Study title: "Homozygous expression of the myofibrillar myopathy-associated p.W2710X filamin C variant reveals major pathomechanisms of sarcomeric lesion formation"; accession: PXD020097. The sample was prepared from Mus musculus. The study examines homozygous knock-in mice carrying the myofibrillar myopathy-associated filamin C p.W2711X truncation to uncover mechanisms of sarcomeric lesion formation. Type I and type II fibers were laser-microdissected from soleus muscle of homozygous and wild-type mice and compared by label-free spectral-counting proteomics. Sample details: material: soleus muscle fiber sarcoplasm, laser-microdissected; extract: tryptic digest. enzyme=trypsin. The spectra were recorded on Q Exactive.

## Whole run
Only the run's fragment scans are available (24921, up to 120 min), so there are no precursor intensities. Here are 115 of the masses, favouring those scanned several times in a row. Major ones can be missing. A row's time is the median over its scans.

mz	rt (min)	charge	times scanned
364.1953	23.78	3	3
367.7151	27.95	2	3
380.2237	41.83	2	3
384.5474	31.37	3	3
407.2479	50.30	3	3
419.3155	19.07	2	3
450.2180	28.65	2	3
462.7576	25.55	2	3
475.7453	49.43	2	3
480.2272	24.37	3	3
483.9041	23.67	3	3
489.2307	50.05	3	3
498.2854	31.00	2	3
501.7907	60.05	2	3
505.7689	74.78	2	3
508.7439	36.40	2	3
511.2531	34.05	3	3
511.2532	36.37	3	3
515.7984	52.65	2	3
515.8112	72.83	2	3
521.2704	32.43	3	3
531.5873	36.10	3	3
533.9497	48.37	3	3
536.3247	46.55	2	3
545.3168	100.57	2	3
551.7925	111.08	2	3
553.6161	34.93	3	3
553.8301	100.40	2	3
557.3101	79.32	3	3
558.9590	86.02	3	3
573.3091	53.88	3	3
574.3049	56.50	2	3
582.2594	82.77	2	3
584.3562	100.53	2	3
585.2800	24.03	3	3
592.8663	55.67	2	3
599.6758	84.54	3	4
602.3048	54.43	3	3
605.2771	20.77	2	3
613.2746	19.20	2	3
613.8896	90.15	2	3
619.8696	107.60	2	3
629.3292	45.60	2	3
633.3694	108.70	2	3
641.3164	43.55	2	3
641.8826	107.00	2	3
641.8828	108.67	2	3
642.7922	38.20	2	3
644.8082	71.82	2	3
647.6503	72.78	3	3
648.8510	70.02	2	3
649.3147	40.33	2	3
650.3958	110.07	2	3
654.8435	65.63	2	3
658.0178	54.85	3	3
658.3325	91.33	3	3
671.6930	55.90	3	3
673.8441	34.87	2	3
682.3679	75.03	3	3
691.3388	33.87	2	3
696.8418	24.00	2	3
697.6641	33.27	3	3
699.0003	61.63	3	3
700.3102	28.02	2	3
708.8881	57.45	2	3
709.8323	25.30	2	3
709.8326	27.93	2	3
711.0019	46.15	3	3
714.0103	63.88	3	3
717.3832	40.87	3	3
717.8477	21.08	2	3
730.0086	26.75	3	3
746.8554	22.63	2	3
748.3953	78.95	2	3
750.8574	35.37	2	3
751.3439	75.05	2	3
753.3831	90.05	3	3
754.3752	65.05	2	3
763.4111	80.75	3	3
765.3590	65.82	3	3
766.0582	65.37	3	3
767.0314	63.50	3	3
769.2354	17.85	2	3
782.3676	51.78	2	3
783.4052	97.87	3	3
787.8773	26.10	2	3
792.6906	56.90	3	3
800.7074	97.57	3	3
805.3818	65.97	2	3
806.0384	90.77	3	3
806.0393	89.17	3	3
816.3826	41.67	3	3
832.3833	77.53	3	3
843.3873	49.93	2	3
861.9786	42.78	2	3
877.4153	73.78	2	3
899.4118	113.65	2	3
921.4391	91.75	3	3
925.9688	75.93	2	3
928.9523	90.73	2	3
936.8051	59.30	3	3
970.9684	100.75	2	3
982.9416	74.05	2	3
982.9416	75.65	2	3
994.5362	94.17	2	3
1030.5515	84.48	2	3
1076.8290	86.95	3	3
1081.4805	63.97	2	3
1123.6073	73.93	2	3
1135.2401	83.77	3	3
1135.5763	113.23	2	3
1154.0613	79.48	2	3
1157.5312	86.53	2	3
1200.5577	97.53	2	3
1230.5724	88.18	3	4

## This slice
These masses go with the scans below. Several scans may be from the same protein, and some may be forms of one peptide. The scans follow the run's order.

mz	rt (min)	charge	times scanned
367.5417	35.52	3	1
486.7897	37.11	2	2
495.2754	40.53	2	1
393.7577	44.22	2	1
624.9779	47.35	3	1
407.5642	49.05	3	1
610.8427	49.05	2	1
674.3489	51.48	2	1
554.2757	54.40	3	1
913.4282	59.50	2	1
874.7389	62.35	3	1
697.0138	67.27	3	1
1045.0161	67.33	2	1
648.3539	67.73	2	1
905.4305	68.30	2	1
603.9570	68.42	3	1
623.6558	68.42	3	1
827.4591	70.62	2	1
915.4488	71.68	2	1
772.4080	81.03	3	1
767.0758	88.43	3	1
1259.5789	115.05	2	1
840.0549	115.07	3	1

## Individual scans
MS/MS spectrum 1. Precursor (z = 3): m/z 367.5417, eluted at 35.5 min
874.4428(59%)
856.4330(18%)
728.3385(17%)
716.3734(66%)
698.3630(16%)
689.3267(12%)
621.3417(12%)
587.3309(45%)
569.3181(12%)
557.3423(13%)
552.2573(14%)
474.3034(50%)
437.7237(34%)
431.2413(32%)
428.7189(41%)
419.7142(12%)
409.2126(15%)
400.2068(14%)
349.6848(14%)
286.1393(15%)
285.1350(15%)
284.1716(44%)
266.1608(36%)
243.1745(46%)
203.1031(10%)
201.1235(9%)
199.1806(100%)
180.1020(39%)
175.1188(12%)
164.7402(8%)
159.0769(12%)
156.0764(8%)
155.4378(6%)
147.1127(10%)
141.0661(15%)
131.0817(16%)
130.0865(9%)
First choice: LIGTEK(+27.99)FHK
Conf.: 90%
Labelled peaks: 199.1806 a_2; 716.3734 y_5; 874.4428 y_7; 587.3309 y_4; 284.1716 y_2; 428.7189 y_7-H2O 2+; 266.1608 y_2-H2O; 437.7237 y_7 2+; 431.2413 y_3; 856.4330 y_7-H2O; 698.3630 y_5-H2O; 131.0817 internal-GT-CO; 409.2126 y_6 2+; 141.0661 internal-GT-H2O; 286.1393 internal-EK(+27.99); 285.1350 internal-FH; 400.2068 y_6-H2O 2+; 349.6848 y_5-H2O 2+; 159.0769 internal-GT; 569.3181 y_4-H2O; 147.1127 y_1; 130.0865 y_1-NH3

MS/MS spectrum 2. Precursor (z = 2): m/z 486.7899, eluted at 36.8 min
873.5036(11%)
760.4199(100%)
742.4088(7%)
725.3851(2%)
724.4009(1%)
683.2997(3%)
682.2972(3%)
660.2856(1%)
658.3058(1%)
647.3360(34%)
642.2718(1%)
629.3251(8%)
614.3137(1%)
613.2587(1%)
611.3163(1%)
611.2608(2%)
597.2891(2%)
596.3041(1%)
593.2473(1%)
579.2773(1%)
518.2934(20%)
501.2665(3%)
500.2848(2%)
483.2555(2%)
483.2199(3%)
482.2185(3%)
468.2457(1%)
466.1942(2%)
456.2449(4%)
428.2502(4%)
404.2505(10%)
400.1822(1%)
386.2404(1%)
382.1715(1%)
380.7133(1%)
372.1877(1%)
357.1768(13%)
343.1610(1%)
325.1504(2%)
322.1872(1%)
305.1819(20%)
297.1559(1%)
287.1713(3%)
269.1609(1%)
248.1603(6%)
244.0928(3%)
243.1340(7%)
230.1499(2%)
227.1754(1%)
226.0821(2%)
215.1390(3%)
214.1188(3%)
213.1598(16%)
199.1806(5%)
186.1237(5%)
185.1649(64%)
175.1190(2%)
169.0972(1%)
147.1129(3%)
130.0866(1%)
First choice: VIIENVGTK
Conf.: 99%
Labelled peaks: 760.4199 y_7; 185.1649 a_2; 647.3360 y_6; 518.2934 y_5; 305.1819 y_3; 213.1598 b_2; 357.1768 internal-IEN; 873.5036 y_8; 404.2505 y_4; 629.3251 y_6-H2O; 742.4088 y_7-H2O; 243.1340 internal-IE; 248.1603 y_2; 199.1806 internal-II-CO; 456.2449 internal-IENV; 428.2502 y_8-H2O 2+; 147.1129 y_1; 215.1390 internal-IE-CO; 244.0928 internal-EN; 501.2665 y_5-NH3; 287.1713 y_3-H2O; 214.1188 internal-NV; 500.2848 y_5-H2O; 325.1504 internal-ENV-H2O; 230.1499 y_2-H2O; 226.0821 internal-EN-H2O; 130.0866 y_1-NH3; 380.7133 y_7 2+; 372.1877 internal-NVGT; 400.1822 internal-ENVG; 386.2404 y_4-H2O; 343.1610 internal-ENV; 227.1754 internal-II
Likely interfering peptide: GKSEEELAEC(+57.02)FR [z=3] - 175.1190 y_1; 186.1237 b_2; 322.1872 y_2; 482.2185 y_3; 611.2608 y_4; 660.2856 b_6; 682.2972 y_5

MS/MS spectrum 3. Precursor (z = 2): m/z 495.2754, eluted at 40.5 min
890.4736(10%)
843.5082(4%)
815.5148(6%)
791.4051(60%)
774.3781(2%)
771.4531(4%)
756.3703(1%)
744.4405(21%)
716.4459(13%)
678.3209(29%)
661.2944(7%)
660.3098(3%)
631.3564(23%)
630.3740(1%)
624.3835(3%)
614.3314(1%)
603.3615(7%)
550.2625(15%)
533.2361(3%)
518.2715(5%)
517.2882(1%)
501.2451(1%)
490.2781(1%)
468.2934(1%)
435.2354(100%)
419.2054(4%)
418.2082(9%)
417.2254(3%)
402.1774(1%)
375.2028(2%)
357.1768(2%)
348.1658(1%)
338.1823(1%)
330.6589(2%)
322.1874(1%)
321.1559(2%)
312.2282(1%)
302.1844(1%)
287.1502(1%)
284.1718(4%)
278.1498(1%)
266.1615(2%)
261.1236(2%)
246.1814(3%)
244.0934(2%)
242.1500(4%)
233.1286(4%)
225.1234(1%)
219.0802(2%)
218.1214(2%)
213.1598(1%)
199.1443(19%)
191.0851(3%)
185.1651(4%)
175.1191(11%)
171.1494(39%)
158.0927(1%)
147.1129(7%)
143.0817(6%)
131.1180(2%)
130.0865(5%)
First choice: VVIQDPYR
Conf.: 99%
Labelled peaks: 435.2354 y_3; 791.4051 y_6; 171.1494 a_2; 678.3209 y_5; 199.1443 b_2; 550.2625 y_4; 175.1191 y_1; 890.4736 y_7; 418.2082 y_3-NH3; 661.2944 y_5-NH3; 185.1651 internal-VI-CO; 242.1500 internal-IQ; 233.1286 internal-PY-CO; 417.2254 y_3-H2O; 533.2361 y_4-NH3; 660.3098 y_5-H2O; 357.1768 internal-IQD; 330.6589 y_5-H2O 2+; 321.1559 y_2-NH3; 244.0934 internal-QD; 261.1236 internal-PY; 774.3781 y_6-NH3; 213.1598 internal-VI; 338.1823 y_2; 158.0927 y_1-NH3; 312.2282 b_3
Likely interfering peptide: FRDVIIVK [z=2] - 147.1129 y_1; 246.1814 y_2; 419.2054 b_3; 518.2715 b_4; 631.3564 b_5; 744.4405 b_6; 843.5082 b_7

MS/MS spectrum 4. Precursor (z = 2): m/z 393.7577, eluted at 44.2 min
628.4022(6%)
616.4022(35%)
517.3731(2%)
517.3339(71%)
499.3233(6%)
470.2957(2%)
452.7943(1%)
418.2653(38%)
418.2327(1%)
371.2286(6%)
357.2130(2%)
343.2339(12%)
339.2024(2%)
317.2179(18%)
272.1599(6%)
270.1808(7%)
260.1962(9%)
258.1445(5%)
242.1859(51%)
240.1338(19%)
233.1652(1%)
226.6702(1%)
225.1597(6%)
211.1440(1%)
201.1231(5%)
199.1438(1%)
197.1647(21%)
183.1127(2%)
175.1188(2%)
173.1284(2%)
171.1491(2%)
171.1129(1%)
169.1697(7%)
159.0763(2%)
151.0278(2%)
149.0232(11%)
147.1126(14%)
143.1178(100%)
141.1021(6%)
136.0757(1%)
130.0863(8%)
First choice: (+57.02)-LVVTGLK
Conf.: 85%
Labelled peaks: 143.1178 a_1; 517.3339 y_5; 242.1859 a_2; 418.2653 y_4; 616.4022 y_6; 240.1338 internal-VTG-H2O; 317.2179 y_3; 147.1126 y_1; 260.1962 y_2; 130.0863 y_1-NH3; 270.1808 b_2; 499.3233 y_5-H2O; 371.2286 internal-VTGL; 272.1599 internal-TGL; 258.1445 internal-VTG; 201.1231 y_4-NH3 2+; 357.2130 internal-VVTG; 470.2957 b_4; 171.1491 internal-VV-CO; 159.0763 internal-TG; 199.1438 internal-VV; 171.1129 b_1

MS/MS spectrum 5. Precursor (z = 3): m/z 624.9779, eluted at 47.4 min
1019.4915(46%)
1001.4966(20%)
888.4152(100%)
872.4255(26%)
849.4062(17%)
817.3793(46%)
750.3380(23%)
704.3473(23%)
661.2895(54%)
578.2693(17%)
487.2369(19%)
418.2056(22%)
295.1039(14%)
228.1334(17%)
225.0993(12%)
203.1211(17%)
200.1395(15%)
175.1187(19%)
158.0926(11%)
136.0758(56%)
First choice: SHQGVYSLLAK(+27.99)NEGGER
Conf.: 40%
Labelled peaks: 888.4152 y_8; 136.0758 imm. Y; 661.2895 y_6; 817.3793 y_7; 872.4255 b_8; 418.2056 y_4; 1001.4966 y_9; 175.1187 y_1; 228.1334 internal-AK(+27.99); 200.1395 internal-AK(+27.99)-CO; 225.0993 b_2; 158.0926 y_1-NH3

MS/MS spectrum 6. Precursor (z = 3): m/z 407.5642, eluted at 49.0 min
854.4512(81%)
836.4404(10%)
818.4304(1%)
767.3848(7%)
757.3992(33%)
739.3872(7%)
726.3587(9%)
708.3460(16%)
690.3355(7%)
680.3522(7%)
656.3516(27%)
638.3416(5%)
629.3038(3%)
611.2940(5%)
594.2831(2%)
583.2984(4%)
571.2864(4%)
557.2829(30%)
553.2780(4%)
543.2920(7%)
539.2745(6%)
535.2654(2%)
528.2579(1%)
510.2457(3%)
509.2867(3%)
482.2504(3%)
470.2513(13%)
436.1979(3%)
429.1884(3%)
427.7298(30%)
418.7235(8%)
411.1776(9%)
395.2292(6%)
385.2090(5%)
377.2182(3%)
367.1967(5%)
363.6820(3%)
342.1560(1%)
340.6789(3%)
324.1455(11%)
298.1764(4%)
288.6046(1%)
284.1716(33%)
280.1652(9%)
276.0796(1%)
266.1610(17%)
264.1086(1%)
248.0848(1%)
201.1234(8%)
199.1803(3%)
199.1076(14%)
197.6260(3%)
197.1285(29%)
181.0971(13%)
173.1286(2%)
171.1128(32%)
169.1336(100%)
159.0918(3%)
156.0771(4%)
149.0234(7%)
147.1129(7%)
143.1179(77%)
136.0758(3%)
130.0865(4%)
First choice: AVPVPTVSWHK
Conf.: 99%
Labelled peaks: 169.1336 internal-VP-CO; 854.4512 y_7; 143.1179 a_2; 757.3992 y_6; 284.1716 y_2; 171.1128 b_2; 427.7298 y_7 2+; 557.2829 y_4; 197.1285 internal-VP; 656.3516 y_5; 266.1610 y_2-H2O; 708.3460 internal-PTVSWH; 199.1076 internal-PT; 470.2513 y_3; 181.0971 internal-PT-H2O; 324.1455 internal-WH; 836.4404 y_7-H2O; 411.1776 internal-SWH; 280.1652 internal-VPT-H2O; 201.1234 internal-TV; 418.7235 y_7-H2O 2+; 739.3872 y_6-H2O; 147.1129 y_1; 395.2292 internal-PVPT; 539.2745 y_4-H2O; 385.2090 internal-PTVS; 638.3416 y_5-H2O; 130.0865 y_1-NH3; 571.2864 internal-PTVSW; 298.1764 internal-VPT; 159.0918 imm. W; 510.2457 internal-VSWH; 173.1286 internal-TV-CO

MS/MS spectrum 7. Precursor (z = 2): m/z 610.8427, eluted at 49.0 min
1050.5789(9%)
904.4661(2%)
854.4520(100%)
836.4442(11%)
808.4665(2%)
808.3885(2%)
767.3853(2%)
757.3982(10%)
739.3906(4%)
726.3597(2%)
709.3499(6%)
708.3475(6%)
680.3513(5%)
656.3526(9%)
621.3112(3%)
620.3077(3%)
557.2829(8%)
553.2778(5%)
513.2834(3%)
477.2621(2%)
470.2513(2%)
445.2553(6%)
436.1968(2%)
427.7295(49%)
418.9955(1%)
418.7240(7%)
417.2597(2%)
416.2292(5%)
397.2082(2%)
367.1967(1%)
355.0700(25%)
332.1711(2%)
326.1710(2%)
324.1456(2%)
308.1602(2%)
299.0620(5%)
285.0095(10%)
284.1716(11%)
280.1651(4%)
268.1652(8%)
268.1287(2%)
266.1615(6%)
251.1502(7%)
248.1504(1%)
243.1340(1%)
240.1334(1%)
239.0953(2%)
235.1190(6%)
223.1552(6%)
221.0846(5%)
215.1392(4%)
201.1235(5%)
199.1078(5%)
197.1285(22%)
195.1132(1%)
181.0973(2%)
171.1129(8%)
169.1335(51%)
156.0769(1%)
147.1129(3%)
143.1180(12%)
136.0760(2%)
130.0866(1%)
The same neutral mass as scan 6, in a different charge state and at about the same time. Shared peaks include scan 6's y_1, y_2, y_3, y_4, y_5, y_6, y_7 and y_7 2+.
First choice: AVPVPTVSWHK
Conf.: 99%
Labelled peaks: 854.4520 y_7; 169.1335 internal-VP-CO; 427.7295 y_7 2+; 197.1285 internal-VP; 143.1180 a_2; 284.1716 y_2; 836.4442 y_7-H2O; 757.3982 y_6; 656.3526 y_5; 1050.5789 y_9; 268.1652 b_3; 557.2829 y_4; 171.1129 b_2; 418.7240 y_7-H2O 2+; 266.1615 y_2-H2O; 708.3475 internal-PTVSWH; 201.1235 internal-TV; 199.1078 internal-PT; 739.3906 y_6-H2O; 147.1129 y_1; 181.0973 internal-PT-H2O; 324.1456 internal-WH; 477.2621 y_8 2+; 470.2513 y_3; 130.0866 y_1-NH3

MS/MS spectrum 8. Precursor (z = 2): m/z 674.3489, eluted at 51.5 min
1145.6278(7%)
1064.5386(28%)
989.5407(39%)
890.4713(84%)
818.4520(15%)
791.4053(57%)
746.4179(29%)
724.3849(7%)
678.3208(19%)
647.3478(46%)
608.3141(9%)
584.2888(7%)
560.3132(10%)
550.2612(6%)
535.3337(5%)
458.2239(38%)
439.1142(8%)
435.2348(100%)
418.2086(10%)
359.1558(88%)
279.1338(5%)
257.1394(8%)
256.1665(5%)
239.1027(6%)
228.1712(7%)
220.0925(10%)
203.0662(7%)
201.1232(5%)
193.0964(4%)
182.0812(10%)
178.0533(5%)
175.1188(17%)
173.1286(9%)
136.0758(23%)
Against scan 3, this peptide measures about 358.15 Da heavier. The peaks in common include scan 3's y_1, y_3, y_4, y_5, y_6 and y_7.
First choice: SDK(+27.99)VVIQDPYR
Conf.: 90%
Labelled peaks: 435.2348 y_3; 359.1558 b_3; 890.4713 y_7; 791.4053 y_6; 989.5407 y_8; 458.2239 b_4; 136.0758 imm. Y; 678.3208 y_5; 175.1188 y_1; 418.2086 y_3-NH3; 228.1712 internal-K(+27.99)V-CO; 1145.6278 y_9; 203.0662 b_2; 550.2612 y_4; 256.1665 internal-K(+27.99)V

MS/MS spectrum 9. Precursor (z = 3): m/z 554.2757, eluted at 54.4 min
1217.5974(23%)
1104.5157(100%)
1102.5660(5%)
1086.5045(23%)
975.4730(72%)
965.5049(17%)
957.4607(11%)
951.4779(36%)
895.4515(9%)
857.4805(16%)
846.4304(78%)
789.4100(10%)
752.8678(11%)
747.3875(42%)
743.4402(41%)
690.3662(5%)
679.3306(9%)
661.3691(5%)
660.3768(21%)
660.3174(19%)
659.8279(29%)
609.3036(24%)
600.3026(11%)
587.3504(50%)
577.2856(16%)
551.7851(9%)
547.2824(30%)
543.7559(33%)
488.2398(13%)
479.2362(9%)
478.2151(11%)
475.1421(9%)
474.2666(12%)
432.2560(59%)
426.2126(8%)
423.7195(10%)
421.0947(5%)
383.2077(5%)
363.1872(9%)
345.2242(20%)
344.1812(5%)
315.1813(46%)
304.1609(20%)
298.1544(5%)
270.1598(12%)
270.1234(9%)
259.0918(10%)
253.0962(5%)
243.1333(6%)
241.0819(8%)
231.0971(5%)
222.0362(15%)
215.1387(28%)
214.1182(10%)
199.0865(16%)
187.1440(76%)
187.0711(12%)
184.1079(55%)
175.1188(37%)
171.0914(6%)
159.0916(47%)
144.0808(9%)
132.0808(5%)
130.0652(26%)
First choice: (+57.02)-VWTIEEGELDKER
Conf.: 90%
Labelled peaks: 1104.5157 y_9; 846.4304 y_7; 187.1440 internal-TI-CO; 975.4730 y_8; 432.2560 y_3; 159.0916 imm. W; 315.1813 a_2; 175.1188 y_1; 543.7559 y_9-H2O 2+; 547.2824 y_4; 659.8279 y_11 2+; 215.1387 internal-TI; 609.3036 y_10 2+; 1086.5045 y_9-H2O; 1217.5974 y_10; 304.1609 y_2; 488.2398 y_8 2+; 187.0711 internal-EG; 752.8678 y_12 2+; 957.4607 y_8-H2O; 600.3026 y_10-H2O 2+; 789.4100 y_6; 259.0918 internal-EE; 423.7195 y_7 2+; 679.3306 b_11 2+; 479.2362 y_8-H2O 2+; 426.2126 b_3-H2O; 241.0819 internal-EE-H2O; 243.1333 internal-IE; 344.1812 internal-TIE; 231.0971 internal-EE-CO

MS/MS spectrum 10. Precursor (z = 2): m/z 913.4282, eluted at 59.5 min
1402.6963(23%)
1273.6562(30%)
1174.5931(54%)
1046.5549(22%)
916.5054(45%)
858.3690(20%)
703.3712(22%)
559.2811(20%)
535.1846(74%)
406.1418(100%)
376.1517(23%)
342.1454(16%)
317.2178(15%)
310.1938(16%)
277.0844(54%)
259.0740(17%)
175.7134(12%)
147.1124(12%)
First choice: EFM(+15.99)EVEEGTDVNIVAK
Conf.: 90%
Labelled peaks: 406.1418 b_3-H2O; 535.1846 b_4-H2O; 277.0844 internal-M(+15.99)E; 1174.5931 y_11; 916.5054 y_9; 1273.6562 y_12; 376.1517 internal-M(+15.99)EV; 1402.6963 y_13; 259.0740 internal-M(+15.99)E-H2O; 317.2178 y_3; 147.1124 y_1

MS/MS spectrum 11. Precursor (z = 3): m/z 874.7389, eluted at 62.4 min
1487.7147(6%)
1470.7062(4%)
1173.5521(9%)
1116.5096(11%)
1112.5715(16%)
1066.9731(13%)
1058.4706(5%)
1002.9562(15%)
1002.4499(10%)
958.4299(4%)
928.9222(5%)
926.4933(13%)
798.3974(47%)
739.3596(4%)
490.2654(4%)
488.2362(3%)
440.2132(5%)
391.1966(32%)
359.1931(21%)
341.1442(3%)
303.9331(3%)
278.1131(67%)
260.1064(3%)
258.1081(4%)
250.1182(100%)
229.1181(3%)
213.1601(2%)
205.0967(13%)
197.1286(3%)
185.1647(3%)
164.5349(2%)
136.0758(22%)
First choice: (+57.02)-GYIVEMQEEGTTDWKPVNEPDK
Conf.: 35%
Labelled peaks: 250.1182 a_2; 278.1131 b_2; 798.3974 y_7; 391.1966 b_3; 136.0758 imm. Y; 359.1931 y_3; 1112.5715 y_9; 1002.9562 y_17 2+ isotope; 1066.9731 y_18 2+; 926.4933 y_8; 1116.5096 y_19 2+; 1002.4499 y_17 2+; 1058.4706 y_18-NH3 2+; 440.2132 internal-PVNE; 258.1081 internal-QE; 490.2654 b_4; 229.1181 internal-VE; 260.1064 internal-MQ; 488.2362 y_4; 341.1442 internal-NEP; 185.1647 internal-IV-CO; 197.1286 internal-PV; 213.1601 internal-IV

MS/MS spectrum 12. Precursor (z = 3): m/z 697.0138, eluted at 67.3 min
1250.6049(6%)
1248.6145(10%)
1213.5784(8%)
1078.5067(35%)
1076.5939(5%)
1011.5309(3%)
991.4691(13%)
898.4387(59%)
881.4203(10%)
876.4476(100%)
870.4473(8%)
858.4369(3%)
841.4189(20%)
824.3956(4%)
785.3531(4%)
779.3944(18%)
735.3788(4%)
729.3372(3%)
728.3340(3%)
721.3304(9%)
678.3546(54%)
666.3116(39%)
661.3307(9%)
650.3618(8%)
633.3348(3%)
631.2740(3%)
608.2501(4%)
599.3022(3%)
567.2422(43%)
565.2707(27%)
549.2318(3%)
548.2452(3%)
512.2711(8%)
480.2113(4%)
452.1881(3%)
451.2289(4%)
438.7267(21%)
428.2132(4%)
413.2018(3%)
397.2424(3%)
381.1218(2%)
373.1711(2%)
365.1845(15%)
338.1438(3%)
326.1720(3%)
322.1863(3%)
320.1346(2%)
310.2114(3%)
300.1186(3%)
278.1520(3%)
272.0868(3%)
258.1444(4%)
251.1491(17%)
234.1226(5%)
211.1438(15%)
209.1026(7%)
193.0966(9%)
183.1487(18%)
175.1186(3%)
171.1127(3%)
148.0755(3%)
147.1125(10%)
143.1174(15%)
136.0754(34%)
First choice: IHAENLYGISDPLVSDSMK
Conf.: 99%
Labelled peaks: 876.4476 y_8; 898.4387 b_8; 678.3546 b_6; 567.2422 y_5; 666.3116 y_6; 1078.5067 y_10; 136.0754 imm. Y; 565.2707 b_5; 438.7267 y_8 2+; 841.4189 b_7; 183.1487 internal-PL-CO; 779.3944 y_7; 251.1491 b_2; 143.1174 internal-GI-CO; 365.1845 y_3; 211.1438 internal-PL; 991.4691 y_9; 881.4203 b_8-NH3; 147.1125 y_1; 1248.6145 y_12; 661.3307 b_6-NH3; 512.2711 internal-PLVSD; 650.3618 a_6; 870.4473 a_8; 1213.5784 b_11; 209.1026 internal-HA; 258.1444 internal-GIS; 480.2113 y_4; 428.2132 internal-AENL; 824.3956 b_7-NH3; 451.2289 b_4; 549.2318 y_5-H2O; 413.2018 internal-ISDP; 548.2452 b_5-NH3; 858.4369 y_8-H2O; 300.1186 internal-SDP; 171.1127 internal-GI; 310.2114 internal-PLV; 322.1863 b_3; 326.1720 internal-DPL; 599.3022 internal-PLVSDS; 1011.5309 b_9; 338.1438 internal-HAE; 452.1881 internal-HAEN; 397.2424 internal-PLVS; 278.1520 y_2; 320.1346 internal-HAE-H2O; 373.1711 internal-GISD

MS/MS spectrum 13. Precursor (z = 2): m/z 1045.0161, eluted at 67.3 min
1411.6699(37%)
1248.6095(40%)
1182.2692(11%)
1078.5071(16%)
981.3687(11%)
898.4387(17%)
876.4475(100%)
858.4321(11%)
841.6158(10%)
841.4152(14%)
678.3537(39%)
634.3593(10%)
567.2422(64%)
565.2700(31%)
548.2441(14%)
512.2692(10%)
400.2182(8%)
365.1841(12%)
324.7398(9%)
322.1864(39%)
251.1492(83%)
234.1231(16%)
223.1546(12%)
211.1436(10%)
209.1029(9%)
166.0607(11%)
Same neutral mass as scan 12, in a different charge state and at about the same time. Shared peaks include scan 12's b_6, b_7, b_8, y_3, y_5, y_8, y_10 and y_12.
First choice: IHAENLYGISDPLVSDSMK
Conf.: 99%
Labelled peaks: 876.4475 y_8; 251.1492 b_2; 567.2422 y_5; 1248.6095 y_12; 322.1864 b_3; 678.3537 b_6; 1411.6699 y_13; 565.2700 b_5; 898.4387 b_8; 1078.5071 y_10; 548.2441 b_5-NH3; 841.4152 b_7; 365.1841 y_3; 223.1546 a_2; 858.4321 y_8-H2O; 211.1436 internal-PL; 512.2692 internal-PLVSD; 209.1029 internal-HA

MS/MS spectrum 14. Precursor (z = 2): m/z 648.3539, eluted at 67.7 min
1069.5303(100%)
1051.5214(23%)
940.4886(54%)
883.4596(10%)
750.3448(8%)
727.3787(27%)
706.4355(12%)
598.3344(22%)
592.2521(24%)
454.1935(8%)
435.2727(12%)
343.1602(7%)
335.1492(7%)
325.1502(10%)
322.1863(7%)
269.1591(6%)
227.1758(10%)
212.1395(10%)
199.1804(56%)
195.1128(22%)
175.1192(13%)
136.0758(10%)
First choice: LIEGK(+27.99)EYLFR
Conf.: 90%
Labelled peaks: 1069.5303 y_8; 199.1804 a_2; 940.4886 y_7; 727.3787 y_5; 1051.5214 y_8-H2O; 598.3344 y_4; 175.1192 y_1; 435.2727 y_3; 883.4596 y_6; 227.1758 b_2; 325.1502 internal-EGK(+27.99)-H2O; 136.0758 imm. Y; 343.1602 internal-EGK(+27.99); 322.1863 y_2

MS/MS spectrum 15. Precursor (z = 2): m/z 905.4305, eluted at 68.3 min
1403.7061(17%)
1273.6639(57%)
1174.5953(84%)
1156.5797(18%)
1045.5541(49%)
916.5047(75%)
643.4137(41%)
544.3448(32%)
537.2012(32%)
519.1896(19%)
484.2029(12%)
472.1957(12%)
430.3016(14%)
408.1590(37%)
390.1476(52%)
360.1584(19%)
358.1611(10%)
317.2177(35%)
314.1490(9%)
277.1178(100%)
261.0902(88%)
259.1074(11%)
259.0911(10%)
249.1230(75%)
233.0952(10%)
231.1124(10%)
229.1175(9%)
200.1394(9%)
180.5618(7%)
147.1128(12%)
Compared with scan 10, this peptide measures about 16.00 Da lighter. The peaks in common include that scan's y_1, y_3, y_9, y_11 and y_12.
First choice: EFMEVEEGTDVNIVAK
Conf.: 99%
Labelled peaks: 277.1178 b_2; 261.0902 internal-ME; 1174.5953 y_11; 916.5047 y_9; 249.1230 a_2; 1273.6639 y_12; 390.1476 b_3-H2O; 1045.5541 y_10; 643.4137 y_6; 408.1590 b_3; 317.2177 y_3; 537.2012 b_4; 544.3448 y_5; 360.1584 internal-MEV; 519.1896 b_4-H2O; 1156.5797 y_11-H2O; 430.3016 y_4; 147.1128 y_1; 259.1074 b_2-H2O; 233.0952 internal-ME-CO; 259.0911 internal-EE; 358.1611 internal-EVE; 200.1394 y_2-H2O; 229.1175 internal-EV

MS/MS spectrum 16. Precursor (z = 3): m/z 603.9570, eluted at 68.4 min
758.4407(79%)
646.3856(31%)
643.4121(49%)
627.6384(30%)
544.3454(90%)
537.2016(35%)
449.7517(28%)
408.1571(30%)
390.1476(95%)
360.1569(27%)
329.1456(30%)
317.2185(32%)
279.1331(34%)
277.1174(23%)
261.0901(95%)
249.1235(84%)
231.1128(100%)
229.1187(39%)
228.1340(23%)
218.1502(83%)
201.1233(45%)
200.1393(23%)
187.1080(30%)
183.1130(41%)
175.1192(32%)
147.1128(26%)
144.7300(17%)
The same neutral mass as scan 15, in a different charge state and at about the same time. Shared peaks include that scan's b_2, b_3, b_4, y_1, y_3, y_5 and y_6.
First choice: EFMEVEEGTDVNIVAK
Conf.: 99%
Labelled peaks: 261.0901 internal-ME; 390.1476 b_3-H2O; 544.3454 y_5; 249.1235 a_2; 218.1502 y_2; 758.4407 y_7; 643.4121 y_6; 201.1233 y_2-NH3; 229.1187 internal-EV; 537.2016 b_4; 317.2185 y_3; 408.1571 b_3; 329.1456 internal-DVN; 449.7517 y_9-H2O 2+; 360.1569 internal-MEV; 147.1128 y_1; 228.1340 internal-NI; 200.1393 y_2-H2O; 277.1174 b_2

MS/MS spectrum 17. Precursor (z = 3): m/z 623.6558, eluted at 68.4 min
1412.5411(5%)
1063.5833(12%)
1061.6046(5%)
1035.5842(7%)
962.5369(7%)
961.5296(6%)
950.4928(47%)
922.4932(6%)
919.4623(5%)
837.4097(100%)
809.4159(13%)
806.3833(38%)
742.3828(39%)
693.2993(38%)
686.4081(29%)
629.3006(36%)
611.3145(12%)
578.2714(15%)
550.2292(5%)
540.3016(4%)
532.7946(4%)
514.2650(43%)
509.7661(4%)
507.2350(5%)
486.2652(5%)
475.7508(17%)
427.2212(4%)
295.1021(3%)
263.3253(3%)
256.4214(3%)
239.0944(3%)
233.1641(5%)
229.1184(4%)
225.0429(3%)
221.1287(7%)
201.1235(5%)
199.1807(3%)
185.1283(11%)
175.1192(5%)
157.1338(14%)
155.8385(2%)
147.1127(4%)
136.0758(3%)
First choice: DRLEPPELILDANM(+15.99)AR
Conf.: 99%
Labelled peaks: 837.4097 b_7; 950.4928 b_8; 514.2650 b_4; 742.3828 y_7-CH4SO; 693.2993 y_6; 806.3833 y_7; 629.3006 y_6-CH4SO; 475.7508 b_8 2+; 578.2714 y_5; 809.4159 a_7; 611.3145 b_5; 1063.5833 b_9; 1035.5842 a_9; 507.2350 y_4; 201.1235 internal-LD-CO; 175.1192 y_1; 919.4623 y_8; 486.2652 a_4; 229.1184 internal-LD

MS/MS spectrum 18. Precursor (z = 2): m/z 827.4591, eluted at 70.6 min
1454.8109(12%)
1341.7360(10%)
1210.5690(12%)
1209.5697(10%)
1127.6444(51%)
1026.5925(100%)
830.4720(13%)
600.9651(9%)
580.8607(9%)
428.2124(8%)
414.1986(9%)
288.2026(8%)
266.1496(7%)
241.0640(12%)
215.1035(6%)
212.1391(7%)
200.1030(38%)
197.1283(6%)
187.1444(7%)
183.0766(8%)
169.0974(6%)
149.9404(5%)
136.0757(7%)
First choice: AQIDVTPVGSK(+27.99)LEIR
Conf.: 85%
Alternatives: AQIDVTPVGS(+27.99)KLEIR (5%)
The site of the modification is ambiguous.
Labelled peaks (best match): 1026.5925 y_9; 1127.6444 y_10; 200.1030 b_2; 830.4720 y_7; 1454.8109 y_13; 1341.7360 y_12; 288.2026 y_2; 428.2124 b_4; 183.0766 b_2-NH3; 215.1035 internal-DV; 197.1283 internal-PV

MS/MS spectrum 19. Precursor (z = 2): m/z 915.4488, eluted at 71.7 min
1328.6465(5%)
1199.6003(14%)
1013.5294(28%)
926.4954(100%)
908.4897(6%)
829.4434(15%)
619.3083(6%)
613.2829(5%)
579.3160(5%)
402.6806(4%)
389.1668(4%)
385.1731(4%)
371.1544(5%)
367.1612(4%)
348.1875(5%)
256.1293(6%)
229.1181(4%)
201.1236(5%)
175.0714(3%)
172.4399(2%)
First choice: SSVDLEWSPPLK(+27.99)DGGSK
Conf.: 85%
Labelled peaks: 926.4954 y_9; 1013.5294 y_10; 829.4434 y_8; 1199.6003 y_11; 908.4897 y_9-H2O; 256.1293 b_3-H2O; 619.3083 y_6; 1328.6465 y_12; 371.1544 b_4-H2O; 613.2829 b_6-H2O; 201.1236 internal-DL-CO; 348.1875 y_4; 579.3160 internal-PPLK(+27.99)D; 389.1668 b_4; 229.1181 internal-DL; 175.0714 b_2

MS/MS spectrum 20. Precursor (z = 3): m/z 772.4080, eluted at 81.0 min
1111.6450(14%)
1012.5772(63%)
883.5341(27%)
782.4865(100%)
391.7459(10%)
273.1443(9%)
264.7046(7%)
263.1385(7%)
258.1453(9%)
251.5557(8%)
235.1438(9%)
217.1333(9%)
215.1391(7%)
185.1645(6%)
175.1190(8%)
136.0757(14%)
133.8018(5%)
First choice: IAAENSIGM(+15.99)GPFVETPNALVIR
Conf.: 60%
Labelled peaks: 782.4865 y_7; 1012.5772 y_9; 883.5341 y_8; 1111.6450 y_10; 391.7459 y_7 2+; 258.1453 internal-SIG; 175.1190 y_1

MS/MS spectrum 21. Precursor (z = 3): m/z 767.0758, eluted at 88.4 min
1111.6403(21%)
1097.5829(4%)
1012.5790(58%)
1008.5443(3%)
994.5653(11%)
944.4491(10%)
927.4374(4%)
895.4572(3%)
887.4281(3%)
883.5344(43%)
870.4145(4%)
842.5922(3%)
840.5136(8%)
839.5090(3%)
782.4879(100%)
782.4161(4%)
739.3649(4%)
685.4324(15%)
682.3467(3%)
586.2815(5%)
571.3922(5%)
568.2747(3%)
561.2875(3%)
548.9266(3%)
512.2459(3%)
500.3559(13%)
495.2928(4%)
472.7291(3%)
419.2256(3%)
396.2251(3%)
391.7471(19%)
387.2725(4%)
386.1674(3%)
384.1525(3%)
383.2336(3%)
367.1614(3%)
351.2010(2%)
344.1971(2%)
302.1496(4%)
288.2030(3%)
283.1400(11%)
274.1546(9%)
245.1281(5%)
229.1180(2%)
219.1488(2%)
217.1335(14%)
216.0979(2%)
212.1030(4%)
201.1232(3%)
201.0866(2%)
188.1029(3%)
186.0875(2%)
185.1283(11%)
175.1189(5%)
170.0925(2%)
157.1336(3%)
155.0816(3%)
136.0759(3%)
First choice: IAAENSIGMGPFVETPNALVIR
Conf.: 99%
Labelled peaks: 782.4879 y_7; 1012.5790 y_9; 883.5344 y_8; 1111.6403 y_10; 391.7471 y_7 2+; 685.4324 y_6; 217.1335 internal-PF-CO; 500.3559 y_4; 994.5653 y_9-H2O; 283.1400 internal-PNA; 185.1283 b_2; 944.4491 b_10; 245.1281 internal-PF; 586.2815 b_6; 175.1189 y_1; 571.3922 y_5; 212.1030 internal-PN; 302.1496 internal-GPF; 739.3649 b_8-NH3; 387.2725 y_3; 495.2928 internal-PNALV; 682.3467 b_7-NH3; 396.2251 internal-PNAL; 386.1674 internal-AAEN; 155.0816 internal-GP; 887.4281 b_9; 568.2747 b_6-H2O; 157.1336 a_2; 383.2336 y_7-NH3 2+; 288.2030 y_2; 201.1232 internal-SI; 229.1180 internal-VE; 344.1971 internal-PFV; 201.0866 internal-AE; 186.0875 internal-NA

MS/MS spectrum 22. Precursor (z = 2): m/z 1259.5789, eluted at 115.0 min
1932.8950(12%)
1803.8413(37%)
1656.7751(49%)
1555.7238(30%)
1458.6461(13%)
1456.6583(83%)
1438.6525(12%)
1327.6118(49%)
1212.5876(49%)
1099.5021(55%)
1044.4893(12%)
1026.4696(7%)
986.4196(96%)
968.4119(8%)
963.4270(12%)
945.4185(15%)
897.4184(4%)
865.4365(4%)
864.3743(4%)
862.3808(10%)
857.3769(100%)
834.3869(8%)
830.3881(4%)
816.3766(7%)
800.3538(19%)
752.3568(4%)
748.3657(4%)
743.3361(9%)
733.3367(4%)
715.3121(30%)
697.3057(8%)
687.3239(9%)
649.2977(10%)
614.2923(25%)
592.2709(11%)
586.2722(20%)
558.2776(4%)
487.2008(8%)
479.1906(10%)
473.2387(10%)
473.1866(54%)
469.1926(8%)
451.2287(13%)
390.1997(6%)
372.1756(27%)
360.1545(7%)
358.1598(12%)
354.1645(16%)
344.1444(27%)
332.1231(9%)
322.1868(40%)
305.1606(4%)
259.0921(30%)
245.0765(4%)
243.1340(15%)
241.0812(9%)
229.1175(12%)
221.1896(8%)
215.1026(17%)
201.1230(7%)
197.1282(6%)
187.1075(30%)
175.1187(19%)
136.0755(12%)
First choice: DVEELEFTVEDLIEGGEYEFR
Conf.: 99%
Labelled peaks: 857.3769 y_7; 986.4196 y_8; 1456.6583 y_12; 1099.5021 y_9; 473.1866 b_4; 1656.7751 y_14; 1327.6118 y_11; 1212.5876 y_10; 322.1868 y_2; 1803.8413 y_15; 1555.7238 y_13; 187.1075 a_2; 259.0921 internal-EE; 715.3121 b_6; 344.1444 b_3; 372.1756 internal-EEL; 614.2923 y_4; 586.2722 b_5; 175.1187 y_1; 800.3538 y_6; 215.1026 b_2; 354.1645 internal-EEL-H2O; 243.1340 internal-EL; 945.4185 b_8-H2O; 451.2287 y_3; 1044.4893 b_9-H2O; 136.0755 imm. Y; 963.4270 b_8; 1932.8950 y_16; 229.1175 internal-VE; 1438.6525 y_12-H2O; 358.1598 internal-VEE; 862.3808 b_7; 743.3361 y_5; 241.0812 internal-EE-H2O; 834.3869 a_7; 968.4119 y_8-H2O; 697.3057 b_6-H2O; 201.1230 internal-TV; 390.1997 internal-LEF; 558.2776 a_5; 305.1606 y_2-NH3; 245.0765 internal-ED

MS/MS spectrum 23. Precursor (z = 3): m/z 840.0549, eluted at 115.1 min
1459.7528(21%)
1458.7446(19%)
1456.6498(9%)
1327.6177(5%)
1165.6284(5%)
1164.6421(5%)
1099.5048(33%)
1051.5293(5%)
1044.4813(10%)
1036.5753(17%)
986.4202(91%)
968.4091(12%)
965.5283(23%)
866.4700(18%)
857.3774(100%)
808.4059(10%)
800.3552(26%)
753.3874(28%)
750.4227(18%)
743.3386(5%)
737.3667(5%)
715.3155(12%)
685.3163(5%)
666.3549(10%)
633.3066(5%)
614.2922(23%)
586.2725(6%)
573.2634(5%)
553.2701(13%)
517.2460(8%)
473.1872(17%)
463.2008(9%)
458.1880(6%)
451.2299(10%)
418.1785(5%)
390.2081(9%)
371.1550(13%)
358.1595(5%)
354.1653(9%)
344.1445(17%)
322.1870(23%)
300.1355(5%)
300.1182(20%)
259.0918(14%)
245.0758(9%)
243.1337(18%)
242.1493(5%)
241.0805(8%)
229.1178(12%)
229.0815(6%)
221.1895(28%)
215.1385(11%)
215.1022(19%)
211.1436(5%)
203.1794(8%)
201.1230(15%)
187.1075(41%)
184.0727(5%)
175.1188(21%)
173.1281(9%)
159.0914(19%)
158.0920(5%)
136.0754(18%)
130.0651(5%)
Same neutral mass as scan 22, at another charge and at about the same time. The peaks in common include that scan's y_4, y_5, y_6, y_7, y_8, y_9, y_11 and y_12.
First choice: DVEELEFTVEDLIEGGEYEFR
Conf.: 99%
Labelled peaks: 857.3774 y_7; 986.4202 y_8; 187.1075 a_2; 1099.5048 y_9; 800.3552 y_6; 322.1870 y_2; 614.2922 y_4; 175.1188 y_1; 215.1022 b_2; 243.1337 internal-EL; 136.0754 imm. Y; 344.1445 b_3; 473.1872 b_4; 201.1230 internal-TV; 259.0918 internal-EE; 715.3155 b_6; 968.4091 y_8-H2O; 229.1178 internal-VE; 215.1385 internal-EL-CO; 1044.4813 b_9-H2O; 451.2299 y_3; 245.0758 internal-ED; 173.1281 internal-TV-CO; 1456.6498 y_12; 241.0805 internal-EE-H2O; 586.2725 b_5; 1327.6177 y_11; 358.1595 internal-VEE; 743.3386 y_5; 158.0920 y_1-NH3

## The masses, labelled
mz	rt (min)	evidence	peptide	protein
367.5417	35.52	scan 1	LIGTEK(+27.99)FHK	Ttn
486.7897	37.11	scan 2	VIIENVGTK	Ttn
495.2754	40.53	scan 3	VVIQDPYR	Ttn
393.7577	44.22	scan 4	(+57.02)-LVVTGLK	Ttn
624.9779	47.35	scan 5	SHQGVYSLLAK(+27.99)NEGGER (only a guess)	Ttn, if the peptide is right
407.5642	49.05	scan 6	AVPVPTVSWHK	Ttn
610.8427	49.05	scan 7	AVPVPTVSWHK	Ttn
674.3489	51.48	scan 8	SDK(+27.99)VVIQDPYR	Ttn
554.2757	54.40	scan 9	(+57.02)-VWTIEEGELDKER	Ttn
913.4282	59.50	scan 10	EFM(+15.99)EVEEGTDVNIVAK	Ttn
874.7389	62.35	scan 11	(+57.02)-GYIVEMQEEGTTDWKPVNEPDK (only a guess)	Ttn, if the peptide is right
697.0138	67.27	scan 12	IHAENLYGISDPLVSDSMK	Ttn
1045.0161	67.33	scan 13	IHAENLYGISDPLVSDSMK	Ttn
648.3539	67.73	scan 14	LIEGK(+27.99)EYLFR	Ttn
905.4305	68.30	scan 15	EFMEVEEGTDVNIVAK	Ttn
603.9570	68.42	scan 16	EFMEVEEGTDVNIVAK	Ttn
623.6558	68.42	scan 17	DRLEPPELILDANM(+15.99)AR	Ttn
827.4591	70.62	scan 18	AQIDVTPVGSK(+27.99)LEIR (site uncertain)	Ttn
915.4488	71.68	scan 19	SSVDLEWSPPLK(+27.99)DGGSK	Ttn
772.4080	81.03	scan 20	IAAENSIGM(+15.99)GPFVETPNALVIR (uncertain)	Ttn, if the peptide is right
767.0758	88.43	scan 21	IAAENSIGMGPFVETPNALVIR	Ttn
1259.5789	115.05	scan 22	DVEELEFTVEDLIEGGEYEFR	Ttn
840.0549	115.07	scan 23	DVEELEFTVEDLIEGGEYEFR	Ttn

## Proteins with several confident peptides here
- Scans 1, 2, 3, 4, 6, 7, 8, 9, 10, 12, 13, 14, 15, 16, 17, 18, 19, 21, 22 and 23: 15 peptides of Titin (Ttn, A2ASS6). These scans cover residues 16201-16211, 16656-16665, 16926-16947, 17376-17386, 17859-17879, 17913-17928, 18224-18240, 18269-18275, 18479-18500, 18546-18554, 18775-18793, 19000-19015 and 19052-19066 of its 35213 residues. Scans 5, 11 and 20 may belong here too.